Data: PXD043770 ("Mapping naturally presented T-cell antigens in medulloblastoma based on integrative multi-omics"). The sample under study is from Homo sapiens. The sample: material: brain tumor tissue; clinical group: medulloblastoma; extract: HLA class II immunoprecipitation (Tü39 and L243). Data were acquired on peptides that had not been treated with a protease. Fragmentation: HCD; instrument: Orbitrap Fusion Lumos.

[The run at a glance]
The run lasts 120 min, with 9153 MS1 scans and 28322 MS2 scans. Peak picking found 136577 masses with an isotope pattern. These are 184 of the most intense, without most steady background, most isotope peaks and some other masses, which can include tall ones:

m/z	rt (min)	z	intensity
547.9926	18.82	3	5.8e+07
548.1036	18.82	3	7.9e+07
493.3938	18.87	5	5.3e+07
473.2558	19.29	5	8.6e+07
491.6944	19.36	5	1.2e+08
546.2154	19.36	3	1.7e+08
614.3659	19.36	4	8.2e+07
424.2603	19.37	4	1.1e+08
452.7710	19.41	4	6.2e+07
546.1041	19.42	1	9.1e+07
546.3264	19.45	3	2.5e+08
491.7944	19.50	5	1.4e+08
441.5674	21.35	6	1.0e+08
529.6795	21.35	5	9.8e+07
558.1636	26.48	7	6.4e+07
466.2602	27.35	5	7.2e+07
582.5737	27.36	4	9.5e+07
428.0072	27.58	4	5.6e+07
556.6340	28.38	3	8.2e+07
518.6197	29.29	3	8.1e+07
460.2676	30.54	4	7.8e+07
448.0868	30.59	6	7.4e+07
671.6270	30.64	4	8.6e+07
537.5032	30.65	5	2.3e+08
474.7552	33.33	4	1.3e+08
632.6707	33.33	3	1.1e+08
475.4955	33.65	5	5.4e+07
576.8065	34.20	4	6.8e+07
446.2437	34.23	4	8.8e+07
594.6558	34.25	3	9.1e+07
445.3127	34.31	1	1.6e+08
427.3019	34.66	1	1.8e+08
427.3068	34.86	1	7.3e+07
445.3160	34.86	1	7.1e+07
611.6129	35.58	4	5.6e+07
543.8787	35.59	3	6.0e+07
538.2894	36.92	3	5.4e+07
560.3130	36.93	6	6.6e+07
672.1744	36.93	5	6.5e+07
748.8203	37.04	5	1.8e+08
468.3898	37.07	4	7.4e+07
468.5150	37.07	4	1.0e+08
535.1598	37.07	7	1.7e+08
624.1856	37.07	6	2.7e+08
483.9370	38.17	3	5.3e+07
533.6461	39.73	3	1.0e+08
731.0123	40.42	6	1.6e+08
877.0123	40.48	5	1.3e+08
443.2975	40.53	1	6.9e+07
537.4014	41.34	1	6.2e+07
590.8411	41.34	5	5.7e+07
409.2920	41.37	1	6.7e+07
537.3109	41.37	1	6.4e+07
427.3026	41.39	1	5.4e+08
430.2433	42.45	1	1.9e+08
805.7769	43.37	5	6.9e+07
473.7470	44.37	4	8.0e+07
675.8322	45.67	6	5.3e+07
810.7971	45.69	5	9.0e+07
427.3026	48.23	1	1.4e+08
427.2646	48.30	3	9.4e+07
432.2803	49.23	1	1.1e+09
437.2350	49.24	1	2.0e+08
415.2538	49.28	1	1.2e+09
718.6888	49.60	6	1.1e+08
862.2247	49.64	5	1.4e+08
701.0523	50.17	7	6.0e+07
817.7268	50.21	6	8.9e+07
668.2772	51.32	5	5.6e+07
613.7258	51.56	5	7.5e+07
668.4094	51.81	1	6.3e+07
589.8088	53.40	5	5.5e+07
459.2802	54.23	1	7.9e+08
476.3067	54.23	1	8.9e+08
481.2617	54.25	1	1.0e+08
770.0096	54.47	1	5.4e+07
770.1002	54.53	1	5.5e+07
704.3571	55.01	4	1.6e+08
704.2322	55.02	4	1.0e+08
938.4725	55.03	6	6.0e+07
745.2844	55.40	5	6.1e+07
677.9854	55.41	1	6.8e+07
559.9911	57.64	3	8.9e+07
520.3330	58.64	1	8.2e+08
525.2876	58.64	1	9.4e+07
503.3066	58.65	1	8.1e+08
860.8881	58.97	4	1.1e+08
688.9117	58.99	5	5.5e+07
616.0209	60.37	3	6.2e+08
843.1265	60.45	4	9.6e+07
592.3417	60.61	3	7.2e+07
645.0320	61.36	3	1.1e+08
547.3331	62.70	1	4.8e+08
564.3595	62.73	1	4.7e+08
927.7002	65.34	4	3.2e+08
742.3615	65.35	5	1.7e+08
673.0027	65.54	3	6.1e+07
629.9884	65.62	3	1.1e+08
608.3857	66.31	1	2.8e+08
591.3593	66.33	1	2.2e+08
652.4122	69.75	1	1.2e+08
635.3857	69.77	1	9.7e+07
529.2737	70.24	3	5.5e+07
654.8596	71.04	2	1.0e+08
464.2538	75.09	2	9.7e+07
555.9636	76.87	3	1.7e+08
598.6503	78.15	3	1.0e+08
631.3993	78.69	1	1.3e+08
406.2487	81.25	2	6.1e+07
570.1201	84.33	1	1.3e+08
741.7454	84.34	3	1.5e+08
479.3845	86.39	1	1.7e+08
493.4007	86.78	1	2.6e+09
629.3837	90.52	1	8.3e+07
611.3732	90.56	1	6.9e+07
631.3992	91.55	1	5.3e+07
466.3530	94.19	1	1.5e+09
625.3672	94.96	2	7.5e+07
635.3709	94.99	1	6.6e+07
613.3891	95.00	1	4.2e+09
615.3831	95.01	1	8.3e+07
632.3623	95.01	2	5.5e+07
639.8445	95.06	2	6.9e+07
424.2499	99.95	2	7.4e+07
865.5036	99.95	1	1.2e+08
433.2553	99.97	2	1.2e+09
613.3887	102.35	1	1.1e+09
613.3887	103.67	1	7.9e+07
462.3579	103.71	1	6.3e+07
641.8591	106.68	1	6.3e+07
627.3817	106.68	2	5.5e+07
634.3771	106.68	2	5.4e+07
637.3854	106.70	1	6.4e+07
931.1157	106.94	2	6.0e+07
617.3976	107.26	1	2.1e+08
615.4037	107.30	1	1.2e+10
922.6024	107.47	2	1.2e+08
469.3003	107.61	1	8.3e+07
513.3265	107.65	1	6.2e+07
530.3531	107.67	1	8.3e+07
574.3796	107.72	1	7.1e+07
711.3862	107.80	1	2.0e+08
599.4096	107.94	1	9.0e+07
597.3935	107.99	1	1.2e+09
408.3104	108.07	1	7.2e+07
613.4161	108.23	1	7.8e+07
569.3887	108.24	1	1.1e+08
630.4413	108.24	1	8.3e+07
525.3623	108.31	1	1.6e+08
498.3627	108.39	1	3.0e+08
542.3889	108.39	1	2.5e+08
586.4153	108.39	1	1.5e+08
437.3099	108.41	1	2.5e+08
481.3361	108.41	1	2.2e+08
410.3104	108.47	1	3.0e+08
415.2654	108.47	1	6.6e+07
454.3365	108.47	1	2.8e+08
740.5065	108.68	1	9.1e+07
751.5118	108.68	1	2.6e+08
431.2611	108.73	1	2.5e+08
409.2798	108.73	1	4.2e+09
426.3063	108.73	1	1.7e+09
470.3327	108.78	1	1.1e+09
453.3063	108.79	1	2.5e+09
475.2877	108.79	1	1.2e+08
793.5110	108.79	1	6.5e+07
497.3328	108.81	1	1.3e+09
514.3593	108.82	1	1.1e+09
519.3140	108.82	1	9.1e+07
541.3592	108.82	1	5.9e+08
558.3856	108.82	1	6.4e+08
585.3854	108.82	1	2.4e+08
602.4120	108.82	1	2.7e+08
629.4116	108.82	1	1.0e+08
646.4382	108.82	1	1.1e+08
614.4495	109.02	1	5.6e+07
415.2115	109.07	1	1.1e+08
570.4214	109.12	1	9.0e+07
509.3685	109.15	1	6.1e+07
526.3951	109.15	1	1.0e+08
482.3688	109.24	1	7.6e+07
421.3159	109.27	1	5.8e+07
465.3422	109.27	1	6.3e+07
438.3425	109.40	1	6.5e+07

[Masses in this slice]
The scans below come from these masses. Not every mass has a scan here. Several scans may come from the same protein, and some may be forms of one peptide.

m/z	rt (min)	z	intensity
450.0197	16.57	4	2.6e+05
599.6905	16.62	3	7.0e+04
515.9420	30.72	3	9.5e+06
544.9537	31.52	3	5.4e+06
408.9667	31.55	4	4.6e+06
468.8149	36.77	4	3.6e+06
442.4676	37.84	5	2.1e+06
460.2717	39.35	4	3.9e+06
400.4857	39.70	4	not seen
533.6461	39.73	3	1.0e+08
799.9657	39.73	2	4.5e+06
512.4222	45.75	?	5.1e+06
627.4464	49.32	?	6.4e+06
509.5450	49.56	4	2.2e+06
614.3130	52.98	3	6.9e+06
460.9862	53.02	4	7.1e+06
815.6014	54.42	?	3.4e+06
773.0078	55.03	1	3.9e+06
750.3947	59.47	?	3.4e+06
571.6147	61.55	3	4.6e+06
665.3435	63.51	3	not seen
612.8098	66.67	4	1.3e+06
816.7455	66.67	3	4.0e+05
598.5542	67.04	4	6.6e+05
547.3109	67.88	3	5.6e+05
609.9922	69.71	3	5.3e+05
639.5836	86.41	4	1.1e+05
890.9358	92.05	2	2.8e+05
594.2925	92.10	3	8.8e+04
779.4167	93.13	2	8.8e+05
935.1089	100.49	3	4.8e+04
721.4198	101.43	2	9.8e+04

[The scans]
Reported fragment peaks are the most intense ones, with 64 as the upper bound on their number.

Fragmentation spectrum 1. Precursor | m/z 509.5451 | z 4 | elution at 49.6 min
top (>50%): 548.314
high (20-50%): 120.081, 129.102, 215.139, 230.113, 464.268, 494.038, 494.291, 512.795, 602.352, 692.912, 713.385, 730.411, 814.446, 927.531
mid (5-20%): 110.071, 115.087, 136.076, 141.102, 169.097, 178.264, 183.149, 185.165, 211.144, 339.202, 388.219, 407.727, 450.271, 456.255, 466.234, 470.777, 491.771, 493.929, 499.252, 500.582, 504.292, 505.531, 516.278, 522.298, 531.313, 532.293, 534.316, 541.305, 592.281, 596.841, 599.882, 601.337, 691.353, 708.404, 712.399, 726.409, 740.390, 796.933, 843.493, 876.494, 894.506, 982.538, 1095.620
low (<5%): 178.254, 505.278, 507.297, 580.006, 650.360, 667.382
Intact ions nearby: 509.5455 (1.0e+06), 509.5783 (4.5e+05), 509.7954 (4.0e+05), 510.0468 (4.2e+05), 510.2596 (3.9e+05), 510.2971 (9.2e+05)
Marked peaks: [(215.139, "y2 +PV"), (531.313, "y5 +KTS"), (602.352, "y6 +A"), (730.411, "y7 +Q"), (843.493, "y8 +I"), (470.777, "y9(2+) +P"), (667.382, "b6"), (814.446, "b7 +F"), (407.727, "b7(2+)"), (927.531, "b8 +I"), (464.268, "b8(2+)"), (512.795, "b9(2+) +P"), (1095.620, "b10 +A"), (548.314, "b10(2+)"), (596.841, "b11(2+) +P"), (712.399, "y7-18"), (713.385, "y7-17"), (708.404, "b13-18(2+)"), (141.102, "internal PA-28"), (169.097, "internal PA"), (183.149, "internal IP-28"), (211.144, "internal IP"), (339.202, "internal PIQ"), (388.219, "internal AKTS"), (120.081, "immonium F")]
Match: KPKDPTFIPAPIQAKTSPV
Match probability: 99%
From: Angiotensinogen (AGT, P01019)

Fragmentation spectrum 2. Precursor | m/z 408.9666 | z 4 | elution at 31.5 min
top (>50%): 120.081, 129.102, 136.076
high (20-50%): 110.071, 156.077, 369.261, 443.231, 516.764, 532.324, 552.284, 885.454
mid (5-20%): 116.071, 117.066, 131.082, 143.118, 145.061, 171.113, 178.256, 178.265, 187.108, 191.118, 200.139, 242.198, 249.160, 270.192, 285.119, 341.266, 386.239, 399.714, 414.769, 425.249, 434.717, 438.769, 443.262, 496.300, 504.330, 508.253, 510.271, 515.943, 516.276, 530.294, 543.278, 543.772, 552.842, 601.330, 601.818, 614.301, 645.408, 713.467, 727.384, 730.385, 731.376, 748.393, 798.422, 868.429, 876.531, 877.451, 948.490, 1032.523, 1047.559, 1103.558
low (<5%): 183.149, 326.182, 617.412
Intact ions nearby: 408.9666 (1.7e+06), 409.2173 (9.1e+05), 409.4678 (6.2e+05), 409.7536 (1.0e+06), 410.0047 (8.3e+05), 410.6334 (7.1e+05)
Marked peaks: [(156.077, "y1 +H"), (614.301, "y5"), (727.384, "y6 +I"), (798.422, "y7 +A"), (399.714, "y7(2+)"), (885.454, "y8 +S"), (443.231, "y8(2+)"), (1032.523, "y9 +F"), (516.764, "y9(2+)"), (1103.558, "y10 +A"), (552.284, "y10(2+)"), (601.818, "y11(2+) +V"), (515.943, "y15(3+)"), (145.061, "b2 +SG"), (530.294, "b6"), (601.330, "b7 +A"), (748.393, "b8 +F"), (868.429, "y8-17"), (434.717, "y8-17(2+)"), (508.253, "y9-17(2+)"), (543.278, "y10-18(2+)"), (543.772, "y10-17(2+)"), (285.119, "b4-18"), (730.385, "b8-18"), (731.376, "b8-17"), (117.066, "a2"), (143.118, "internal VA-28"), (171.113, "internal VA"), (200.139, "internal AK"), (242.198, "internal IR-28"), (270.192, "internal IR"), (386.239, "internal SAKV"), (110.071, "immonium H"), (120.081, "immonium F"), (516.276, "y15(3+)+i")]
Match: SGSAKVAFSAIRSTNH
Match probability: 99%
From: Cerebellin-1 (CBLN1, P23435)

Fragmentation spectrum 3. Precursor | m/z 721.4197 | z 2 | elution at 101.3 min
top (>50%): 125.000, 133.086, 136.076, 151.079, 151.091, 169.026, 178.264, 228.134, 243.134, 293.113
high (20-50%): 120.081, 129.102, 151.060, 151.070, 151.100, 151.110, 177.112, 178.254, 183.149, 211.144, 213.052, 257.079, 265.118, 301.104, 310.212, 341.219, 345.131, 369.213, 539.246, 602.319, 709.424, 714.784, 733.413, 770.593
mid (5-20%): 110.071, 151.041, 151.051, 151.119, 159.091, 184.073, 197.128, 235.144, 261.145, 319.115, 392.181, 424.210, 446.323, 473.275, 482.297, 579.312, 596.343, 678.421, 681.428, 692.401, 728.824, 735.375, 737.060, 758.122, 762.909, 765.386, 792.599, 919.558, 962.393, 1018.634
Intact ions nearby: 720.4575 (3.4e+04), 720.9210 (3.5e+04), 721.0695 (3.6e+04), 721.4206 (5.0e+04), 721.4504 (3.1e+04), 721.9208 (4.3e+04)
Marked peaks: [(261.145, "y2 +EL"), (424.210, "y3 +Y"), (733.413, "y6 +PIV"), (228.134, "b2 +LN"), (341.219, "b3 +L"), (596.343, "b6 +PTG"), (709.424, "b7 +I"), (919.558, "b9 +PI"), (1018.634, "b10 +V"), (243.134, "y2-18"), (579.312, "b6-17"), (692.401, "b7-17"), (681.428, "a7"), (310.212, "internal PIV"), (369.213, "internal LPTG"), (392.181, "internal VYE"), (473.275, "internal PIVY"), (602.319, "internal PIVYE"), (136.076, "immonium Y")]
Match: LNLPTGIPIVYEL
Match probability: 98%
From: Phosphoglycerate mutase 2 (PGAM2, P15259) (or a close relative)

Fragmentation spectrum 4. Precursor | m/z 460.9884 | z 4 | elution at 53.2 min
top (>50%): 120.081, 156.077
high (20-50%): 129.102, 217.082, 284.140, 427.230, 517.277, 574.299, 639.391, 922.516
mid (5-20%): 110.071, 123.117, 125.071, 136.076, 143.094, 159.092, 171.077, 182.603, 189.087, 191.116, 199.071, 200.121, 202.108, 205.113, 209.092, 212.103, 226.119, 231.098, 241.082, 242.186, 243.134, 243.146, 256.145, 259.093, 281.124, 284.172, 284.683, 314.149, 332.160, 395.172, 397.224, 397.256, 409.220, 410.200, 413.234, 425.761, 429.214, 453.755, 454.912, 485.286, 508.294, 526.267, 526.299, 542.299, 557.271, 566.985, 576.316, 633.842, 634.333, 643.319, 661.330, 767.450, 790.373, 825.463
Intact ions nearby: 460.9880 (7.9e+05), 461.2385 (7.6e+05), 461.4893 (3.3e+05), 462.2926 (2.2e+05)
Marked peaks: [(156.077, "y1 +H"), (284.172, "y2 +K"), (397.256, "y3 +I"), (526.299, "y4 +E"), (825.463, "y6 +WL"), (413.234, "y6(2+)"), (922.516, "y7 +P"), (243.146, "b2 +KN"), (427.230, "b4 +PS"), (574.299, "b5 +F"), (661.330, "b6 +S"), (790.373, "b7 +E"), (517.277, "y8-18(2+)"), (226.119, "b2-17"), (409.220, "b4-18"), (410.200, "b4-17"), (205.113, "b4-18(2+)"), (557.271, "b5-17"), (643.319, "b6-18"), (189.087, "internal SE-28"), (199.071, "internal SE-18"), (212.103, "internal NP"), (217.082, "internal SE"), (231.098, "internal EE-28"), (241.082, "internal EE-18"), (242.186, "internal IK"), (243.134, "internal LE"), (256.145, "internal PW-28"), (259.093, "internal EE"), (284.140, "internal PW"), (314.149, "internal PSF-18"), (332.160, "internal PSF"), (397.224, "internal PWL"), (429.214, "internal WLE"), (526.267, "internal EPWL"), (542.299, "internal WLEI"), (767.450, "internal PWLEIK"), (110.071, "immonium H"), (120.081, "immonium F"), (159.092, "immonium W")]
Match: KNPSFSEEPWLEIKH
Match probability: 99%
From: Nesprin-2 (SYNE2, Q8WXH0)

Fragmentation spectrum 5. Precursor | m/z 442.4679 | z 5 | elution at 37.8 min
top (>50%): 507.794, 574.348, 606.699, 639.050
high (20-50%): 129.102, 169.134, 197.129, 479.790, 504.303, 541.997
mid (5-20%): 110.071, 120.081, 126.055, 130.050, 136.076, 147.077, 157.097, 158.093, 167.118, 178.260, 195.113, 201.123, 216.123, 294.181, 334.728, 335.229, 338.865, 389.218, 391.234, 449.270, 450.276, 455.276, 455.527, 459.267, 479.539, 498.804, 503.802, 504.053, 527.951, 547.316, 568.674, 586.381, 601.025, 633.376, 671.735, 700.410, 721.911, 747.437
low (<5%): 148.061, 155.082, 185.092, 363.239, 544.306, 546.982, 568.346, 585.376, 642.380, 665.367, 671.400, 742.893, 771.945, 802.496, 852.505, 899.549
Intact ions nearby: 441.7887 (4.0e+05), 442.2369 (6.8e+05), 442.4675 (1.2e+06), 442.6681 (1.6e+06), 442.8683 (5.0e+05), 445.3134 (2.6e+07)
Marked peaks: [(459.267, "y8(2+)"), (507.794, "y9(2+) +P"), (338.865, "y9(3+)"), (642.380, "y12(2+) +AVV"), (504.303, "y14(3+) +AR"), (541.997, "y15(3+) +I"), (574.348, "y16(3+) +P"), (606.699, "y17(3+) +P"), (639.050, "y18(3+) +P"), (671.400, "y19(3+) +P"), (197.129, "b2 +VP"), (294.181, "b3 +P"), (391.234, "b4 +P"), (498.804, "b10(2+)"), (633.376, "y12-18(2+)"), (747.437, "y14-17(2+)"), (852.505, "y16-17(2+)"), (169.134, "a2"), (363.239, "a4"), (157.097, "internal PS-28"), (167.118, "internal PP-28"), (185.092, "internal PS"), (195.113, "internal PP"), (389.218, "internal PPPP"), (671.735, "y19(3+)+i")]
Match: VPPPPPIARAVVPSKRQRVSG
Match probability: 99%
From: Heterogeneous nuclear ribonucleoproteins C1/C2 (HNRNPC, P07910)

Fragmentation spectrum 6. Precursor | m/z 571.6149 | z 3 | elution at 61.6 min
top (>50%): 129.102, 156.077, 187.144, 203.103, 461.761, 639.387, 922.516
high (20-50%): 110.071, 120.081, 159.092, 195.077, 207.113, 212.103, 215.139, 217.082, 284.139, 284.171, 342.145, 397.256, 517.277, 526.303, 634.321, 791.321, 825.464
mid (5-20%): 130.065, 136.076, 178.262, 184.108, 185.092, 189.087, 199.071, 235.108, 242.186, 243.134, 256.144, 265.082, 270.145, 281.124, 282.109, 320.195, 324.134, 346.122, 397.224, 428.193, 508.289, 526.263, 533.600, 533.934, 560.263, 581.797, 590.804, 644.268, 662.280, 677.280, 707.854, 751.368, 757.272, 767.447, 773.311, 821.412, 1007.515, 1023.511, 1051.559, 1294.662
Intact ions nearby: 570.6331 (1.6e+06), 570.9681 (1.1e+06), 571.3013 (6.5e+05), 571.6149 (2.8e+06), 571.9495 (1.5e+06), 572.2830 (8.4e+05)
Against scan 4, this peptide measures about 128.10 Da lighter. Recurring here: that scan's y1, y2, y3, y4, y6 and y7. Moved by the same mass: that scan's b7 to 662.280 (b6 here).
Marked peaks: [(156.077, "y1 +H"), (284.171, "y2 +K"), (397.256, "y3 +I"), (526.303, "y4 +E"), (639.387, "y5 +L"), (320.195, "y5(2+)"), (825.464, "y6 +W"), (922.516, "y7 +P"), (461.761, "y7(2+)"), (1051.559, "y8 +E"), (590.804, "y9(2+) +E"), (634.321, "y10(2+) +S"), (707.854, "y11(2+) +F"), (751.368, "y12(2+) +S"), (533.600, "y13(3+) +P"), (212.103, "b2 +NP"), (662.280, "b6"), (791.321, "b7 +E"), (508.289, "y4-18"), (517.277, "y8-18(2+)"), (581.797, "y9-18(2+)"), (195.077, "b2-17"), (281.124, "b3-18"), (282.109, "b3-17"), (428.193, "b4-18"), (644.268, "b6-18"), (773.311, "b7-18"), (184.108, "a2"), (185.092, "internal PS"), (189.087, "internal SE-28"), (199.071, "internal SE-18"), (207.113, "internal SF-28"), (215.139, "internal LE-28"), (217.082, "internal SE"), (235.108, "internal SF"), (242.186, "internal IK"), (243.134, "internal LE"), (256.144, "internal PW-28"), (284.139, "internal PW"), (346.122, "internal SEE"), (397.224, "internal PWL"), (526.263, "internal EPWL"), (677.280, "internal PSFSEE"), (767.447, "internal PWLEIK"), (110.071, "immonium H"), (120.081, "immonium F"), (159.092, "immonium W"), (533.934, "y13(3+)+i")]
Match: NPSFSEEPWLEIKH
Match probability: 99%
From: Nesprin-2 (SYNE2, Q8WXH0)

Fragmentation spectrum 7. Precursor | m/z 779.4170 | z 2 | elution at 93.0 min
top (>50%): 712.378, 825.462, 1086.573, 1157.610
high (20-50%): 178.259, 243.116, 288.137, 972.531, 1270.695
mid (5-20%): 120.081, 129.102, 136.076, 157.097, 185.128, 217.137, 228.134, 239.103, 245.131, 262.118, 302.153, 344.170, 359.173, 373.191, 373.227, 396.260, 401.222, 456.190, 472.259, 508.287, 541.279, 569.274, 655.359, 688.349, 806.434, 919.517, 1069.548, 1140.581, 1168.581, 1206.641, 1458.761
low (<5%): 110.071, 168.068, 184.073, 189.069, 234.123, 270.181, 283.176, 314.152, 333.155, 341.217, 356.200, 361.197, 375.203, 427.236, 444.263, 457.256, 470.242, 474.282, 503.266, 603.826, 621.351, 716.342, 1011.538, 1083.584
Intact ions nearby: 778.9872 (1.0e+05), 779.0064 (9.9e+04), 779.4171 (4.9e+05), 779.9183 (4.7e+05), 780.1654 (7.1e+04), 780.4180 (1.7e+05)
Marked peaks: [(239.103, "y2 +YG"), (508.287, "y4 +RI"), (655.359, "y5 +F"), (712.378, "y6 +G"), (825.462, "y7 +L"), (972.531, "y8 +F"), (1086.573, "y9 +N"), (1157.610, "y10 +A"), (1270.695, "y11 +L"), (1458.761, "y13 +GM"), (157.097, "b2 +VG"), (288.137, "b3 +M"), (401.222, "b4 +L"), (472.259, "b5 +A"), (1206.641, "b11"), (603.826, "b11(2+)"), (1069.548, "y9-17"), (1140.581, "y10-17"), (569.274, "b6-17"), (716.342, "b7-17"), (129.102, "a2"), (373.227, "a4"), (444.263, "a5"), (185.128, "internal LA"), (189.069, "internal GM"), (217.137, "internal ML-28"), (234.123, "internal NF-28"), (245.131, "internal ML"), (262.118, "internal NF"), (302.153, "internal GML"), (333.155, "internal ANF"), (361.197, "internal GFR"), (373.191, "internal GMLA"), (375.203, "internal NFL"), (474.282, "internal LGFR"), (120.081, "immonium F"), (136.076, "immonium Y")]
Match: VGMLANFLGFRIYG
Match probability: 99%
From: Angiotensinogen (AGT, P01019)

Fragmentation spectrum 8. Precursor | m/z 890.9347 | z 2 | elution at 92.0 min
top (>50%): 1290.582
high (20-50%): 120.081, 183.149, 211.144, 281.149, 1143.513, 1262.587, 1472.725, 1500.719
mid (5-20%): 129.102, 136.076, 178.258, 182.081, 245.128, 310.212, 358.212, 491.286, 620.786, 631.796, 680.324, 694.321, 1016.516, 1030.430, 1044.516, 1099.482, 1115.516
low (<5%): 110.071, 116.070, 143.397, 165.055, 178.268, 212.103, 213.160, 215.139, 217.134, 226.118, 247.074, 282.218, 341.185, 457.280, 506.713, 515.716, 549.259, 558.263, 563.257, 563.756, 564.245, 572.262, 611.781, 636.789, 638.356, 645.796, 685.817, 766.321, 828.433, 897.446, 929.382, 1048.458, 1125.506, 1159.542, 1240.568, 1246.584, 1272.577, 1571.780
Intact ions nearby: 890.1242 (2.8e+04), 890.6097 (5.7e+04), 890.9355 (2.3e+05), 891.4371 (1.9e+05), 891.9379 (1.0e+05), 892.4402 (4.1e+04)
Marked peaks: [(182.081, "y1 +Y"), (281.149, "y2 +V"), (491.286, "y4 +PI"), (638.356, "y5 +F"), (247.074, "b2 +MD"), (766.321, "b6"), (929.382, "b7 +Y"), (1030.430, "b8 +T"), (515.716, "b8(2+)"), (1143.513, "b9 +L"), (572.262, "b9(2+)"), (1290.582, "b10 +F"), (645.796, "b10(2+)"), (694.321, "b11(2+) +P"), (1500.719, "b12 +I"), (506.713, "b8-18(2+)"), (1125.506, "b9-18"), (563.257, "b9-18(2+)"), (1272.577, "b10-18"), (636.789, "b10-18(2+)"), (1115.516, "a9"), (1262.587, "a10"), (1472.725, "a12"), (183.149, "internal PI-28"), (211.144, "internal PI"), (213.160, "internal IV"), (215.139, "internal TL"), (217.134, "internal FP-28"), (245.128, "internal FP"), (310.212, "internal PIV"), (358.212, "internal LFP"), (457.280, "internal FPIV"), (120.081, "immonium F"), (136.076, "immonium Y")]
Match: MDSEFRYTLFPIVY
Match probability: 99%
From: Platelet-activating factor receptor (PTAFR, P25105)

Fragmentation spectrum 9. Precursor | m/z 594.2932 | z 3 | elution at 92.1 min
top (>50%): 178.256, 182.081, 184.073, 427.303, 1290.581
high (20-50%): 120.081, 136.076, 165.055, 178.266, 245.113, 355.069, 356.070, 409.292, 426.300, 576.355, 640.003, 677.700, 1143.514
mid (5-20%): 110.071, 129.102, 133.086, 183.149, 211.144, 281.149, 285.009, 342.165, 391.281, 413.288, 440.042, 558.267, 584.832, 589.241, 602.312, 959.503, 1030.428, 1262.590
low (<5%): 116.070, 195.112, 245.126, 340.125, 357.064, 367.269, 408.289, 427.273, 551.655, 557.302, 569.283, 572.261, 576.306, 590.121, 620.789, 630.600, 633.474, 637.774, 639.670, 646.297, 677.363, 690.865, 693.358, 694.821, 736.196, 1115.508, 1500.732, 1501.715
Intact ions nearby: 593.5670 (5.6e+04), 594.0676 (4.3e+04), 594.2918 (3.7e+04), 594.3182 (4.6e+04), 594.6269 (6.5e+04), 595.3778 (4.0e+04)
The same neutral mass as scan 8, in a different charge state and at about the same time. Shared peaks include that scan's b8, b9, b9(2+), b10, y1 and y2.
Marked peaks: [(182.081, "y1 +Y"), (281.149, "y2 +V"), (1030.428, "b8"), (1143.514, "b9 +L"), (572.261, "b9(2+)"), (1290.581, "b10 +F"), (1262.590, "a10"), (120.081, "immonium F"), (136.076, "immonium Y")]
Match: MDSEFRYTLFPIVY
Match probability: 90%
From: Platelet-activating factor receptor (PTAFR, P25105)

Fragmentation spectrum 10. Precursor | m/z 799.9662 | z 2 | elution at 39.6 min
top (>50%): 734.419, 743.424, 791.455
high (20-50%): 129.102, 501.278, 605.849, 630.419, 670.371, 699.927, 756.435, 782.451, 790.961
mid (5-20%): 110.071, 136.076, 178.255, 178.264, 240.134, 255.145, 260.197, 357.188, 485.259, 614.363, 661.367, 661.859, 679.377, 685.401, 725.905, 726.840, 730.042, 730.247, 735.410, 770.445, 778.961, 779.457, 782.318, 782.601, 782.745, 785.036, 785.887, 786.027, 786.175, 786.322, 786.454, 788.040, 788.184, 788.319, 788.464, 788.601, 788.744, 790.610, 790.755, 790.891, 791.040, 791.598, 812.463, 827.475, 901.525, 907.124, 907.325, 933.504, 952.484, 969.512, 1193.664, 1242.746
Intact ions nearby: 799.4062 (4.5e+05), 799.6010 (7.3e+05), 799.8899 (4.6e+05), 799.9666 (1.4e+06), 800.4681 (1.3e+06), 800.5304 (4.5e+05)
Marked peaks: [(260.197, "y2 +KL"), (630.419, "y5 +IKE"), (1242.746, "y10"), (699.927, "y11(2+) +R"), (357.188, "b3 +AER"), (969.512, "b8"), (485.259, "b8(2+)"), (605.849, "b10(2+) +IK"), (670.371, "b11(2+) +E"), (734.419, "b12(2+) +K"), (952.484, "b8-17"), (1193.664, "b10-17"), (661.367, "b11-18(2+)"), (661.859, "b11-17(2+)"), (725.905, "b12-17(2+)"), (790.961, "prec-18(2+)"), (791.455, "prec-17(2+)")]
Match: AEREIVRDIKEKL
Match probability: 99%
From: Actin, cytoplasmic 2 (ACTG1, P63261) (or a close relative)

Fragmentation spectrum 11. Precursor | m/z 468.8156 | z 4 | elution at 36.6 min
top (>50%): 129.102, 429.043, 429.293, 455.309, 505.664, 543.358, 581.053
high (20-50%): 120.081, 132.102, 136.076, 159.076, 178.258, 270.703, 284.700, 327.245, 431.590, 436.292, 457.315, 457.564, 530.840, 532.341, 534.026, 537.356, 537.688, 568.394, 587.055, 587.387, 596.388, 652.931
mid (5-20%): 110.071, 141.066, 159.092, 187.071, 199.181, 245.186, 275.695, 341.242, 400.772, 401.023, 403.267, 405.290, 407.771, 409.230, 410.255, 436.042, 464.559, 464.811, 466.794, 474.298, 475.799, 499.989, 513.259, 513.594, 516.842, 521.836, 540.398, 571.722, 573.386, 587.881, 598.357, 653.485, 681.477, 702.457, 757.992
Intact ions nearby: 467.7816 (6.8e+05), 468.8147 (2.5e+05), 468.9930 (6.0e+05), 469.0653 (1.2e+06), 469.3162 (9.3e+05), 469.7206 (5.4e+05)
Marked peaks: [(132.102, "y1 +L"), (245.186, "y2 +L"), (475.799, "y8(2+)"), (532.341, "y9(2+) +I"), (596.388, "y10(2+) +K"), (652.931, "y11(2+) +L"), (455.309, "b4"), (568.394, "b5 +I"), (284.700, "b5(2+)"), (681.477, "b6 +L"), (341.242, "b6(2+)"), (405.290, "b7(2+) +K"), (757.992, "b13(2+)"), (505.664, "b13(3+)"), (543.358, "b14(3+) +L"), (581.053, "b15(3+) +L"), (275.695, "b5-18(2+)"), (540.398, "a5"), (653.485, "a6"), (464.559, "prec-17(4+)"), (110.071, "immonium H"), (464.811, "prec-17(4+)+i")]
Match: RLGKILKIHRNGKLLL
Match probability: 99%
From: Lysine-specific demethylase PHF2 (PHF2, O75151)

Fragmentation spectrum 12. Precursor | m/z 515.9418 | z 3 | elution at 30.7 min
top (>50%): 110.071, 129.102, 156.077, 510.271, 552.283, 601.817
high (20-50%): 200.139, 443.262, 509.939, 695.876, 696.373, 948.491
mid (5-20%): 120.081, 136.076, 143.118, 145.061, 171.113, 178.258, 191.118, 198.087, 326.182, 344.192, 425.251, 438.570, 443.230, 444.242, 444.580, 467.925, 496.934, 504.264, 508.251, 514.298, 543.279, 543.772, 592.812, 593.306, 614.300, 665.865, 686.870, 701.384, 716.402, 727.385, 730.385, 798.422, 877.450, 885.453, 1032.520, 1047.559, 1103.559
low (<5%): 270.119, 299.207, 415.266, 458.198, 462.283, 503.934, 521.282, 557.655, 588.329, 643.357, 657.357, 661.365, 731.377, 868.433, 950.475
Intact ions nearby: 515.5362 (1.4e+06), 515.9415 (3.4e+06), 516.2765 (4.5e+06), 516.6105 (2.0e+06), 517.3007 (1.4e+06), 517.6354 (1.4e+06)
Against scan 2, this peptide measures about 87.03 Da lighter. Recurring here: that scan's y6, y7, y8, y8(2+), y9, y10, y10(2+) and y11(2+). Moved by the same mass: that scan's b6 to 443.262 (b5 here), b7 to 514.298 (b6 here), b8 to 661.365 (b7 here).
Marked peaks: [(156.077, "y1 +H"), (270.119, "y2 +N"), (458.198, "y4 +ST"), (614.300, "y5 +R"), (727.385, "y6 +I"), (798.422, "y7 +A"), (885.453, "y8 +S"), (443.230, "y8(2+)"), (1032.520, "y9 +F"), (1103.559, "y10 +A"), (552.283, "y10(2+)"), (601.817, "y11(2+) +V"), (665.865, "y12(2+) +K"), (701.384, "y13(2+) +A"), (467.925, "y13(3+)"), (496.934, "y14(3+) +S"), (145.061, "b2 +GS"), (344.192, "b4 +AK"), (443.262, "b5 +V"), (514.298, "b6 +A"), (661.365, "b7 +F"), (588.329, "b12(2+)"), (695.876, "b14(2+) +TN"), (868.433, "y8-17"), (508.251, "y9-17(2+)"), (543.279, "y10-18(2+)"), (543.772, "y10-17(2+)"), (592.812, "y11-18(2+)"), (593.306, "y11-17(2+)"), (657.357, "y12-17(2+)"), (198.087, "b3-18"), (326.182, "b4-18"), (425.251, "b5-18"), (643.357, "b7-18"), (730.385, "b8-18"), (731.377, "b8-17"), (686.870, "b14-18(2+)"), (415.266, "a5"), (509.939, "prec-18(3+)"), (510.271, "prec-17(3+)"), (143.118, "internal VA-28"), (171.113, "internal VA"), (200.139, "internal AK"), (299.207, "internal AKV"), (110.071, "immonium H"), (120.081, "immonium F"), (696.373, "b14(2+)+i")]
Match: GSAKVAFSAIRSTNH
Match probability: 99%
From: Cerebellin-1 (CBLN1, P23435)

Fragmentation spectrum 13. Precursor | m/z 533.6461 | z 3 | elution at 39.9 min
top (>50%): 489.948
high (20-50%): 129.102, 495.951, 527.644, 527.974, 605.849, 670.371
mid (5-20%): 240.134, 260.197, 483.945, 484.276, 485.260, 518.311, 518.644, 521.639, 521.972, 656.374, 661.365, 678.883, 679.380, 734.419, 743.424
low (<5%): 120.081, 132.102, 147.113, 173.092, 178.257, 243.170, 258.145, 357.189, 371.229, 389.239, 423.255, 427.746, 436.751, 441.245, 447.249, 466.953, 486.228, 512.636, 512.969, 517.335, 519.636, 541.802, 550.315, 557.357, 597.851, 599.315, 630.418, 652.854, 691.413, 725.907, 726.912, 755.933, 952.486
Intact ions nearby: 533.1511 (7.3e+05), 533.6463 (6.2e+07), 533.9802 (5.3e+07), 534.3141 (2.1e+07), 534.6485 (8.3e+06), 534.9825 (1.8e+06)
The same neutral mass as scan 10, at another charge and at about the same time. Shared peaks include scan 10's b3, b8(2+), b10(2+), b11(2+), b12(2+), y2 and y5.
Marked peaks: [(132.102, "y1 +L"), (260.197, "y2 +K"), (389.239, "y3 +E"), (517.335, "y4 +K"), (630.418, "y5 +I"), (557.357, "y9(2+)"), (466.953, "y11(3+) +RE"), (357.189, "b3 +AER"), (486.228, "b4 +E"), (599.315, "b5 +I"), (427.746, "b7(2+) +VR"), (485.260, "b8(2+) +D"), (541.802, "b9(2+) +I"), (605.849, "b10(2+) +K"), (670.371, "b11(2+) +E"), (734.419, "b12(2+) +K"), (243.170, "y2-17"), (371.229, "y3-18"), (691.413, "y11-17(2+)"), (755.933, "y12-17(2+)"), (952.486, "b8-17"), (661.365, "b11-18(2+)"), (725.907, "b12-17(2+)"), (173.092, "a2"), (527.644, "prec-18(3+)"), (527.974, "prec-17(3+)")]
Match: AEREIVRDIKEKL
Match probability: 99%
From: Actin, cytoplasmic 2 (ACTG1, P63261) (or a close relative)

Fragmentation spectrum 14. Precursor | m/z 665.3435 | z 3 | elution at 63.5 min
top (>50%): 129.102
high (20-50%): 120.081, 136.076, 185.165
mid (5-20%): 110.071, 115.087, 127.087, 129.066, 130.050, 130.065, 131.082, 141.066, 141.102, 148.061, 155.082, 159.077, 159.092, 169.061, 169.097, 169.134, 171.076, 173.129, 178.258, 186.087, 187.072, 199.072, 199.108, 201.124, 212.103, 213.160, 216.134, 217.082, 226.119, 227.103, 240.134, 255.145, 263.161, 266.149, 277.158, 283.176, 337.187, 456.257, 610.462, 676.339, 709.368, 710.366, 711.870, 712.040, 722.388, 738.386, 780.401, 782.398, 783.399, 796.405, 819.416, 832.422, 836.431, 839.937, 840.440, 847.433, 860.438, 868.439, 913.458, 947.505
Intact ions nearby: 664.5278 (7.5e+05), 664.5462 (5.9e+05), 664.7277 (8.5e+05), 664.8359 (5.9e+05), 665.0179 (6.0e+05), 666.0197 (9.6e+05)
Marked peaks: no ion series assigned
Match: no confident match

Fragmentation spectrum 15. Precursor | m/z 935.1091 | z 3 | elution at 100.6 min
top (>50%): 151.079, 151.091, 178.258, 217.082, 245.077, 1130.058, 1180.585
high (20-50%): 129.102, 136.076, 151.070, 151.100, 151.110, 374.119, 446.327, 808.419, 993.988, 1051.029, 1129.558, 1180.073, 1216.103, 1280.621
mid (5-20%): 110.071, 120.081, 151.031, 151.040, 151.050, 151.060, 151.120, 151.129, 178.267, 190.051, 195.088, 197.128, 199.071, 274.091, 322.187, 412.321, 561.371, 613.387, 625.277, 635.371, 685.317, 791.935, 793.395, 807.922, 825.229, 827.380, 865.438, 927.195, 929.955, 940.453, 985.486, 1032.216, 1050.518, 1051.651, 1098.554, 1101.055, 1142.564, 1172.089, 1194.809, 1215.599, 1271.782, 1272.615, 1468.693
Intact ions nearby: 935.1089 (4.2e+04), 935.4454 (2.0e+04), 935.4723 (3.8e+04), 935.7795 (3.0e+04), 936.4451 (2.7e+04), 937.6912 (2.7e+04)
Marked peaks: [(322.187, "y2 +RF"), (625.277, "y5 +MGD"), (827.380, "y7 +TT"), (940.453, "y8 +L"), (807.922, "y13(2+)"), (865.438, "y14(2+) +D"), (929.955, "y15(2+) +E"), (993.988, "y16(2+) +Q"), (1050.518, "y17(2+) +I"), (1101.055, "y18(2+) +T"), (1129.558, "y19(2+) +G"), (1180.073, "y20(2+) +T"), (1215.599, "y21(2+) +A"), (245.077, "b2 +DE"), (374.119, "b3 +E"), (217.082, "a2"), (120.081, "immonium F"), (136.076, "immonium Y"), (1130.058, "y19(2+)+i"), (1216.103, "y21(2+)+i")]
Match: DEEATGTIQEDYLRELLTTMGDRF
Match probability: 99%
From: Myosin regulatory light chain 12A (MYL12A, P19105) (or a close relative)

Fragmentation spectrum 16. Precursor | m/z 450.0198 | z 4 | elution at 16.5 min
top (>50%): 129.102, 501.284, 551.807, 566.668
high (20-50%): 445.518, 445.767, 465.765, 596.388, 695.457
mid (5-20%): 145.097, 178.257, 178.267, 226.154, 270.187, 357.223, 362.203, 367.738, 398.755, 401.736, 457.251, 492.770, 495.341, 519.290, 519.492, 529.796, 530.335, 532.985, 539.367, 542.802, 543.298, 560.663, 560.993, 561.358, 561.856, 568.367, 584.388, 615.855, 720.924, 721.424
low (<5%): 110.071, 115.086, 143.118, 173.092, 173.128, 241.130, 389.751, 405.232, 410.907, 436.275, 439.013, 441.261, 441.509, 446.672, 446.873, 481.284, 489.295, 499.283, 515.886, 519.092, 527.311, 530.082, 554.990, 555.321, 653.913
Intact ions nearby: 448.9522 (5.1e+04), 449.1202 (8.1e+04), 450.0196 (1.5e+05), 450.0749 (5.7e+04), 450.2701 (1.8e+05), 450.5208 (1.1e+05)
Marked peaks: [(401.736, "y7(2+)"), (465.765, "y8(2+) +Q"), (501.284, "y9(2+) +A"), (551.807, "y10(2+) +T"), (615.855, "y11(2+) +K"), (410.907, "y11(3+)"), (720.924, "y13(2+) +PI"), (532.985, "y14(3+) +R"), (566.668, "y15(3+) +T"), (357.223, "b3 +VTR"), (695.457, "b6 +PIK"), (398.755, "b7(2+) +T"), (457.251, "y8-17(2+)"), (492.770, "y9-17(2+)"), (542.802, "y10-18(2+)"), (543.298, "y10-17(2+)"), (389.751, "b7-18(2+)"), (489.295, "b9-18(2+)"), (173.128, "a2"), (445.518, "prec-18(4+)"), (445.767, "prec-17(4+)"), (145.097, "internal TA-28"), (173.092, "internal TA"), (495.341, "internal RPIK"), (721.424, "y13(2+)+i")]
Match: VTRPIKTAQANTRKRG
Match probability: 99%
From: Platelet-activating factor receptor (PTAFR, P25105)

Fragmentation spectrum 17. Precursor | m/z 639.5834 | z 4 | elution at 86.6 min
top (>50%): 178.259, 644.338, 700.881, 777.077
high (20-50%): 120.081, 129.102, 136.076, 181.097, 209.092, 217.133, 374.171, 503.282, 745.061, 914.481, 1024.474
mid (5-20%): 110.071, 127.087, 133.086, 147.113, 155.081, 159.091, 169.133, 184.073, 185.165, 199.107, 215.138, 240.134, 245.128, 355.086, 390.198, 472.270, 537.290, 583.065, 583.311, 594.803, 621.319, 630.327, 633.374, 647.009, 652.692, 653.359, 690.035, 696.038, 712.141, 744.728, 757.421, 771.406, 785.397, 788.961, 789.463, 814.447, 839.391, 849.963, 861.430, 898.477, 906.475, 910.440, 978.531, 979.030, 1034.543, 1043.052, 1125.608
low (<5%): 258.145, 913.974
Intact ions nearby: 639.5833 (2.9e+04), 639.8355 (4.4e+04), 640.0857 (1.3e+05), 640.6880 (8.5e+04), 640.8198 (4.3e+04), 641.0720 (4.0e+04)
Marked peaks: [(147.113, "y1 +K"), (390.198, "y3 +NE"), (503.282, "y4 +I"), (537.290, "y8(2+)"), (594.803, "y9(2+) +D"), (644.338, "y10(2+) +V"), (700.881, "y11(2+) +I"), (757.421, "y12(2+) +I"), (814.447, "y13(2+) +N"), (849.963, "y14(2+) +A"), (914.481, "y15(2+) +E"), (978.531, "y16(2+) +K"), (652.692, "y16(3+)"), (1043.052, "y17(2+) +E"), (744.728, "y18(3+) +F"), (777.077, "y19(3+) +P"), (129.102, "y1-18"), (258.145, "y2-18"), (1034.543, "y17-17(2+)"), (209.092, "b2-18"), (839.391, "b7-18"), (1024.474, "b9-18"), (199.107, "a2"), (217.133, "internal PF-28"), (245.128, "internal PF"), (374.171, "internal PFE"), (120.081, "immonium F"), (159.091, "immonium W"), (745.061, "y18(3+)+i"), (979.030, "y16(2+)+i")]
Match: EPPFEKEANIIVDRWLDINEK
Match probability: 99%
From: Nesprin-2 (SYNE2, Q8WXH0)

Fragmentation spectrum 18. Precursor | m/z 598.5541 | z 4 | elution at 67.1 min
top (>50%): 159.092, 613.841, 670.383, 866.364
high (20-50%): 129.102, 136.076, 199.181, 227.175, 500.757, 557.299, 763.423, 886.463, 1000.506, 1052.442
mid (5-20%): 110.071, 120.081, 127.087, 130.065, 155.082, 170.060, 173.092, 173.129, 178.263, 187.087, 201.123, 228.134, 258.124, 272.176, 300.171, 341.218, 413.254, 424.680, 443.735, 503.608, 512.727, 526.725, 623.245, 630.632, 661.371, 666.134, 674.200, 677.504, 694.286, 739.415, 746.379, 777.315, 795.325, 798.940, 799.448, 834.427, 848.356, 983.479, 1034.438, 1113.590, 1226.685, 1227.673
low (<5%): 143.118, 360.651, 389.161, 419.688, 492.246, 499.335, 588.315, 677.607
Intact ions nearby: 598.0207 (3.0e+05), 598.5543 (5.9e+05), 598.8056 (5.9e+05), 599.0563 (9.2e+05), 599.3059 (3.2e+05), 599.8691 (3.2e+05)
Marked peaks: [(886.463, "y7"), (443.735, "y7(2+)"), (1000.506, "y8 +N"), (500.757, "y8(2+)"), (1113.590, "y9 +I"), (557.299, "y9(2+)"), (1226.685, "y10 +L"), (613.841, "y10(2+)"), (670.383, "y11(2+) +I"), (763.423, "y12(2+) +W"), (798.940, "y13(2+) +A"), (746.379, "y19(3+)"), (155.082, "b2 +GP"), (623.245, "b6"), (694.286, "b7 +A"), (795.325, "b8 +T"), (866.364, "b9 +A"), (1052.442, "b10 +W"), (526.725, "b10(2+)"), (983.479, "y8-17"), (492.246, "y8-17(2+)"), (661.371, "y11-18(2+)"), (777.315, "b8-18"), (389.161, "b8-18(2+)"), (848.356, "b9-18"), (424.680, "b9-18(2+)"), (1034.438, "b10-18"), (127.087, "a2"), (173.092, "internal AT"), (199.181, "internal IL-28"), (227.175, "internal IL"), (228.134, "internal IN"), (258.124, "internal AW"), (272.176, "internal WI-28"), (300.171, "internal WI"), (341.218, "internal LIN"), (413.254, "internal WIL"), (739.415, "internal PLRKED"), (110.071, "immonium H"), (159.092, "immonium W"), (799.448, "y13(2+)+i")]
Match: GPSDHEATAWILINPLRKEDE
Match probability: 99%
From: Insulin-like growth factor-binding protein-like 1 (IGFBPL1, Q8WX77)

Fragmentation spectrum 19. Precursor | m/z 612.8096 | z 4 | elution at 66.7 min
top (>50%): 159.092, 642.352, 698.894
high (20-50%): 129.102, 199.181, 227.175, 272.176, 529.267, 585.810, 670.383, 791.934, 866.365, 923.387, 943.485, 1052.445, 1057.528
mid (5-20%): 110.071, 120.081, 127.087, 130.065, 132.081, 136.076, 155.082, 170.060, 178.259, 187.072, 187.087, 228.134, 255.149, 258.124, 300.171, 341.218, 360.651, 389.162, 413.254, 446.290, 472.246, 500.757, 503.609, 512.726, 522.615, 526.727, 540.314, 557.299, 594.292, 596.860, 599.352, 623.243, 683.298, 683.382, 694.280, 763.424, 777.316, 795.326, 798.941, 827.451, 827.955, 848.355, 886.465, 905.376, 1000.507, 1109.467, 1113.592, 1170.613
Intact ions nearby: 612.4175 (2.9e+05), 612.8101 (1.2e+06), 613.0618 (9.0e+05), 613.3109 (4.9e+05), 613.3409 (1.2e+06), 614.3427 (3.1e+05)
Relative to scan 18, the neutral mass is about 57.02 Da heavier. Shared peaks include scan 18's b2, b6, b7, b8, b9, b10 and b10(2+). Shifted by that mass, divided by the ion's charge: that scan's y7 to 943.485 (y8 here), y7(2+) to 472.246 (y8(2+) here), y8 to 1057.528 (y9 here), y8(2+) to 529.267 (y9(2+) here), y9 to 1170.613 (y10 here).
Marked peaks: [(943.485, "y8"), (472.246, "y8(2+)"), (1057.528, "y9 +N"), (529.267, "y9(2+)"), (1170.613, "y10 +I"), (585.810, "y10(2+)"), (642.352, "y11(2+) +L"), (698.894, "y12(2+) +I"), (791.934, "y13(2+) +W"), (827.451, "y14(2+) +A"), (155.082, "b2 +GP"), (623.243, "b6"), (694.280, "b7 +A"), (795.326, "b8 +T"), (866.365, "b9 +A"), (1052.445, "b10 +W"), (526.727, "b10(2+)"), (187.072, "y2-18"), (777.316, "b8-18"), (389.162, "b8-18(2+)"), (848.355, "b9-18"), (127.087, "a2"), (199.181, "internal IL-28"), (227.175, "internal IL"), (228.134, "internal IN"), (258.124, "internal AW"), (272.176, "internal WI-28"), (300.171, "internal WI"), (341.218, "internal LIN"), (413.254, "internal WIL"), (110.071, "immonium H"), (159.092, "immonium W"), (827.955, "y14(2+)+i")]
Match: GPSDHEATAWILINPLRKEDEG
Match probability: 90%
From: Insulin-like growth factor-binding protein-like 1 (IGFBPL1, Q8WX77)

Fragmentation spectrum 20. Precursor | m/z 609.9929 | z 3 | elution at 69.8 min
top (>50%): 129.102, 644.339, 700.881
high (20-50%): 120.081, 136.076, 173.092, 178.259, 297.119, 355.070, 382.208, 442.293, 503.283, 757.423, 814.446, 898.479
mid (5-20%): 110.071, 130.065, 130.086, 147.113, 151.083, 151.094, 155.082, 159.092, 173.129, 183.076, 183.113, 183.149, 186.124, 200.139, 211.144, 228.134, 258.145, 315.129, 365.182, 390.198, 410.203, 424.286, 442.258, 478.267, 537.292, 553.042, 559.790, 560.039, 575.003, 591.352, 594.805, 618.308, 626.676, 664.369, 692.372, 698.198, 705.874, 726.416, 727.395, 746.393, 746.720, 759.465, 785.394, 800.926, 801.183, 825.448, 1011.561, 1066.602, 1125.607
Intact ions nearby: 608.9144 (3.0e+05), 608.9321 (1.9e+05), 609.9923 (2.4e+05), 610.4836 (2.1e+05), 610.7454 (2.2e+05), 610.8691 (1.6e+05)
Relative to scan 17, this peptide measures about 727.35 Da lighter. Shared peaks include that scan's y3, y4, y8(2+), y9(2+), y10(2+), y11(2+), y12(2+) and y13(2+).
Marked peaks: [(147.113, "y1 +K"), (390.198, "y3 +NE"), (503.283, "y4 +I"), (618.308, "y5 +D"), (537.292, "y8(2+) +RWL"), (594.805, "y9(2+) +D"), (644.339, "y10(2+) +V"), (700.881, "y11(2+) +I"), (757.423, "y12(2+) +I"), (814.446, "y13(2+) +N"), (315.129, "b3 +EAN"), (129.102, "y1-18"), (130.086, "y1-17"), (258.145, "y2-18"), (692.372, "y11-17(2+)"), (183.076, "b2-18"), (297.119, "b3-18"), (410.203, "b4-18"), (173.092, "a2"), (200.139, "internal NI-28"), (228.134, "internal NI"), (159.092, "immonium W")]
Match: EANIIVDRWLDINEK
Match probability: 99%
From: Nesprin-2 (SYNE2, Q8WXH0)

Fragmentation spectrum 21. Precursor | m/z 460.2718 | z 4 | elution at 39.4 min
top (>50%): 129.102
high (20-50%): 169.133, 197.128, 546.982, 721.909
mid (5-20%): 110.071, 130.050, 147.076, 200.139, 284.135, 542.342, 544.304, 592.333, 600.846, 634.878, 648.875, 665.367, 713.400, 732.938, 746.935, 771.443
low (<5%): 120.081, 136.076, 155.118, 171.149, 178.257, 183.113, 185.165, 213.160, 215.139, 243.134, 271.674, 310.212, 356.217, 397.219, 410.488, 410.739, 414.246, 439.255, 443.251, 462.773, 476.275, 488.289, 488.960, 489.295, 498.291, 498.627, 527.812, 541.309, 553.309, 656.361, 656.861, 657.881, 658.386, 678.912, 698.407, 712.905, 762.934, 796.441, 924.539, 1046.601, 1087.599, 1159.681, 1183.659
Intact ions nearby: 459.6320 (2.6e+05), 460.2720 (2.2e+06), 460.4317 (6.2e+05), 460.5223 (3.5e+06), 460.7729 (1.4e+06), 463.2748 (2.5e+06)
Marked peaks: [(147.076, "y1 +Q"), (284.135, "y2 +H"), (397.219, "y3 +L"), (553.309, "y5 +GV"), (796.441, "y7 +SR"), (924.539, "y8 +K"), (462.773, "y8(2+)"), (1087.599, "y9 +Y"), (544.304, "y9(2+)"), (600.846, "y10(2+) +L"), (665.367, "y11(2+) +E"), (721.909, "y12(2+) +I"), (771.443, "y13(2+) +V"), (546.982, "y14(3+) +P"), (410.488, "y14(4+)"), (200.139, "b2 +AK"), (130.050, "y1-17"), (1183.659, "y10-17"), (592.333, "y10-17(2+)"), (656.361, "y11-18(2+)"), (656.861, "y11-17(2+)"), (713.400, "y12-17(2+)"), (762.934, "y13-17(2+)"), (183.113, "b2-17"), (634.878, "b11-17(2+)"), (169.133, "internal PV-28"), (185.165, "internal VI-28"), (197.128, "internal PV"), (213.160, "internal VI"), (215.139, "internal IE-28"), (243.134, "internal IE"), (310.212, "internal PVI"), (356.217, "internal IEL"), (439.255, "internal PVIE"), (110.071, "immonium H"), (136.076, "immonium Y"), (410.739, "y14(4+)+i")]
Match: AKPVIELYKSRGVLHQ
Match probability: 99%
From: Adenylate kinase 4, mitochondrial (AK4, P27144)

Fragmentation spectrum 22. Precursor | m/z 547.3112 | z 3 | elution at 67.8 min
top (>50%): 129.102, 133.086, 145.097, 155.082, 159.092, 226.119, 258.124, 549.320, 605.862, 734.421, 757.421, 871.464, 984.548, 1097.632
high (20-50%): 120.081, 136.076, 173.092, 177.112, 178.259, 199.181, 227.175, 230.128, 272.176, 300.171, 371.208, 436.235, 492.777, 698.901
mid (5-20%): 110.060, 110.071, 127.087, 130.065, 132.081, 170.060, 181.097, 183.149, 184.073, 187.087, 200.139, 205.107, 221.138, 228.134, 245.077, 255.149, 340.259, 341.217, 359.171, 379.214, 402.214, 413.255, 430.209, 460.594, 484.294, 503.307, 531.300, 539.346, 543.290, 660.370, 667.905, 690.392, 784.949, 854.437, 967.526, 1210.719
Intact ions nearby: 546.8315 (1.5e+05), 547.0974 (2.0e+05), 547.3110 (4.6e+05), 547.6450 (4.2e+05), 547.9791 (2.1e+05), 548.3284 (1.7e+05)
Marked peaks: [(660.370, "y5"), (757.421, "y6 +P"), (379.214, "y6(2+)"), (871.464, "y7 +N"), (436.235, "y7(2+)"), (984.548, "y8 +I"), (492.777, "y8(2+)"), (1097.632, "y9 +L"), (549.320, "y9(2+)"), (1210.719, "y10 +I"), (605.862, "y10(2+)"), (698.901, "y11(2+) +W"), (734.421, "y12(2+) +A"), (784.949, "y13(2+) +T"), (173.092, "b2 +AT"), (430.209, "b4 +AW"), (543.290, "b5 +I"), (245.077, "y2-18"), (854.437, "y7-17"), (967.526, "y8-17"), (690.392, "y11-17(2+)"), (155.082, "b2-18"), (226.119, "b3-18"), (145.097, "a2"), (402.214, "a4"), (199.181, "internal IL-28"), (200.139, "internal IN-28"), (227.175, "internal IL"), (228.134, "internal IN"), (230.128, "internal AW-28"), (258.124, "internal AW"), (272.176, "internal WI-28"), (300.171, "internal WI"), (340.259, "internal ILI"), (341.217, "internal LIN"), (359.171, "internal TAW"), (371.208, "internal AWI"), (413.255, "internal WIL"), (484.294, "internal AWIL"), (159.092, "immonium W")]
Match: ATAWILINPLRKED
Match probability: 99%
From: Insulin-like growth factor-binding protein-like 1 (IGFBPL1, Q8WX77)

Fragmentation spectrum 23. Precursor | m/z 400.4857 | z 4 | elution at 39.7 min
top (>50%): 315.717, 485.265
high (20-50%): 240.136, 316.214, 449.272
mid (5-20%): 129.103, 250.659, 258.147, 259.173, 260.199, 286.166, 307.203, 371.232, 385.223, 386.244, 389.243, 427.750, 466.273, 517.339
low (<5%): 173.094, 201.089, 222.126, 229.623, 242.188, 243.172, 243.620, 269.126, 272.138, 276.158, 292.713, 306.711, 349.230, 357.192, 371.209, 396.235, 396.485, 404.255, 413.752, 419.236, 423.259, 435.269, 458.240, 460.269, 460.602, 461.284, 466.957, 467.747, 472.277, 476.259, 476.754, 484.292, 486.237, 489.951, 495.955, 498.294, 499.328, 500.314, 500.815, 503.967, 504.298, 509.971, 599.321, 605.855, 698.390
The same neutral mass as scan 13, in a different charge state and at about the same time. Recurring here: that scan's b5, b7(2+), b8(2+), b10(2+), y2, y3, y4 and y11(3+).
Marked peaks: [(260.199, "y2 +KL"), (389.243, "y3 +E"), (517.339, "y4 +K"), (259.173, "y4(2+)"), (315.717, "y5(2+) +I"), (500.815, "y8(2+) +VRD"), (466.957, "y11(3+) +REI"), (509.971, "y12(3+) +E"), (201.089, "b2 +AE"), (357.192, "b3 +R"), (486.237, "b4 +E"), (243.620, "b4(2+)"), (599.321, "b5 +I"), (698.390, "b6 +V"), (427.750, "b7(2+) +R"), (485.265, "b8(2+) +D"), (605.855, "b10(2+) +IK"), (489.951, "b12(3+) +EK"), (242.188, "y2-18"), (243.172, "y2-17"), (371.232, "y3-18"), (499.328, "y4-18"), (500.314, "y4-17"), (250.659, "y4-17(2+)"), (306.711, "y5-18(2+)"), (307.203, "y5-17(2+)"), (419.236, "b7-17(2+)"), (476.259, "b8-18(2+)"), (476.754, "b8-17(2+)"), (173.094, "a2"), (458.240, "a4"), (396.235, "prec-17(4+)"), (240.136, "internal KE-18"), (258.147, "internal KE"), (272.138, "internal RD"), (371.209, "internal VRD"), (385.223, "internal RDI"), (386.244, "internal KEK"), (484.292, "internal IVRD"), (396.485, "prec-17(4+)+i")]
Match: AEREIVRDIKEKL
Match probability: 99%
From: Actin, cytoplasmic 2 (ACTG1, P63261) (or a close relative)

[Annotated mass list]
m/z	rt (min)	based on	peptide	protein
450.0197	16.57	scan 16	VTRPIKTAQANTRKRG	PTAFR
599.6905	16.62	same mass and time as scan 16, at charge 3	VTRPIKTAQANTRKRG	PTAFR
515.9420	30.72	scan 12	GSAKVAFSAIRSTNH	CBLN1
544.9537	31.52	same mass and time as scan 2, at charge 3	SGSAKVAFSAIRSTNH	CBLN1
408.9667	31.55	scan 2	SGSAKVAFSAIRSTNH	CBLN1
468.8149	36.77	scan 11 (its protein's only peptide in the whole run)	RLGKILKIHRNGKLLL	PHF2 (rests on one peptide)
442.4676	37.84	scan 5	VPPPPPIARAVVPSKRQRVSG	HNRNPC
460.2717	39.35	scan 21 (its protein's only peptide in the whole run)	AKPVIELYKSRGVLHQ	AK4 (rests on one peptide)
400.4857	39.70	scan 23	AEREIVRDIKEKL	ACTG1 (or a close relative)
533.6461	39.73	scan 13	AEREIVRDIKEKL	ACTG1 (or a close relative)
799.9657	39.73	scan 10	AEREIVRDIKEKL	ACTG1 (or a close relative)
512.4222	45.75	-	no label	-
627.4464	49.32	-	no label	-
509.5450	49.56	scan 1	KPKDPTFIPAPIQAKTSPV	AGT
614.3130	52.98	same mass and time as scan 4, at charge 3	KNPSFSEEPWLEIKH	SYNE2
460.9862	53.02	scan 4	KNPSFSEEPWLEIKH	SYNE2
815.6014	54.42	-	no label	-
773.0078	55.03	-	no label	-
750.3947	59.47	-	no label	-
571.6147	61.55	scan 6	NPSFSEEPWLEIKH	SYNE2
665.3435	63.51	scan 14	no label	-
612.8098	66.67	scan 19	GPSDHEATAWILINPLRKEDEG	IGFBPL1
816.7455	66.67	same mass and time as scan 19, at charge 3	GPSDHEATAWILINPLRKEDEG	IGFBPL1
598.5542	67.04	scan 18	GPSDHEATAWILINPLRKEDE	IGFBPL1
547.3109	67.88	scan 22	ATAWILINPLRKED	IGFBPL1
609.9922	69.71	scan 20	EANIIVDRWLDINEK	SYNE2
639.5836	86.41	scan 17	EPPFEKEANIIVDRWLDINEK	SYNE2
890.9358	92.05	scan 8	MDSEFRYTLFPIVY	PTAFR
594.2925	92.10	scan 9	MDSEFRYTLFPIVY	PTAFR
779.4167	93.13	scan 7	VGMLANFLGFRIYG	AGT
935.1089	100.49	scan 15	DEEATGTIQEDYLRELLTTMGDRF	MYL12A (or a close relative)
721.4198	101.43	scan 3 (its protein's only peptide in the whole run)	LNLPTGIPIVYEL	PGAM2 (or a close relative) (rests on one peptide)

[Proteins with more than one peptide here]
- Scans 1 and 7: 2 peptides of Angiotensinogen (AGT, P01019). These scans cover residues 52-70 and 97-110 of its 476 residues.
- Scans 2 and 12: 2 peptides of Cerebellin-1 (CBLN1, P23435). These scans cover residues 57-72 of its 193 residues.
- Scans 4, 6, 17 and 20: 4 peptides of Nesprin-2 (SYNE2, Q8WXH0). These scans cover residues 1613-1633 and 2214-2228 of its 6885 residues.
- Scans 8, 9 and 16: 2 peptides of Platelet-activating factor receptor (PTAFR, P25105). These scans cover residues 9-22 and 119-134 of its 342 residues.
- Scans 18, 19 and 22: 3 peptides of Insulin-like growth factor-binding protein-like 1 (IGFBPL1, Q8WX77). These scans cover residues 218-239 of its 278 residues.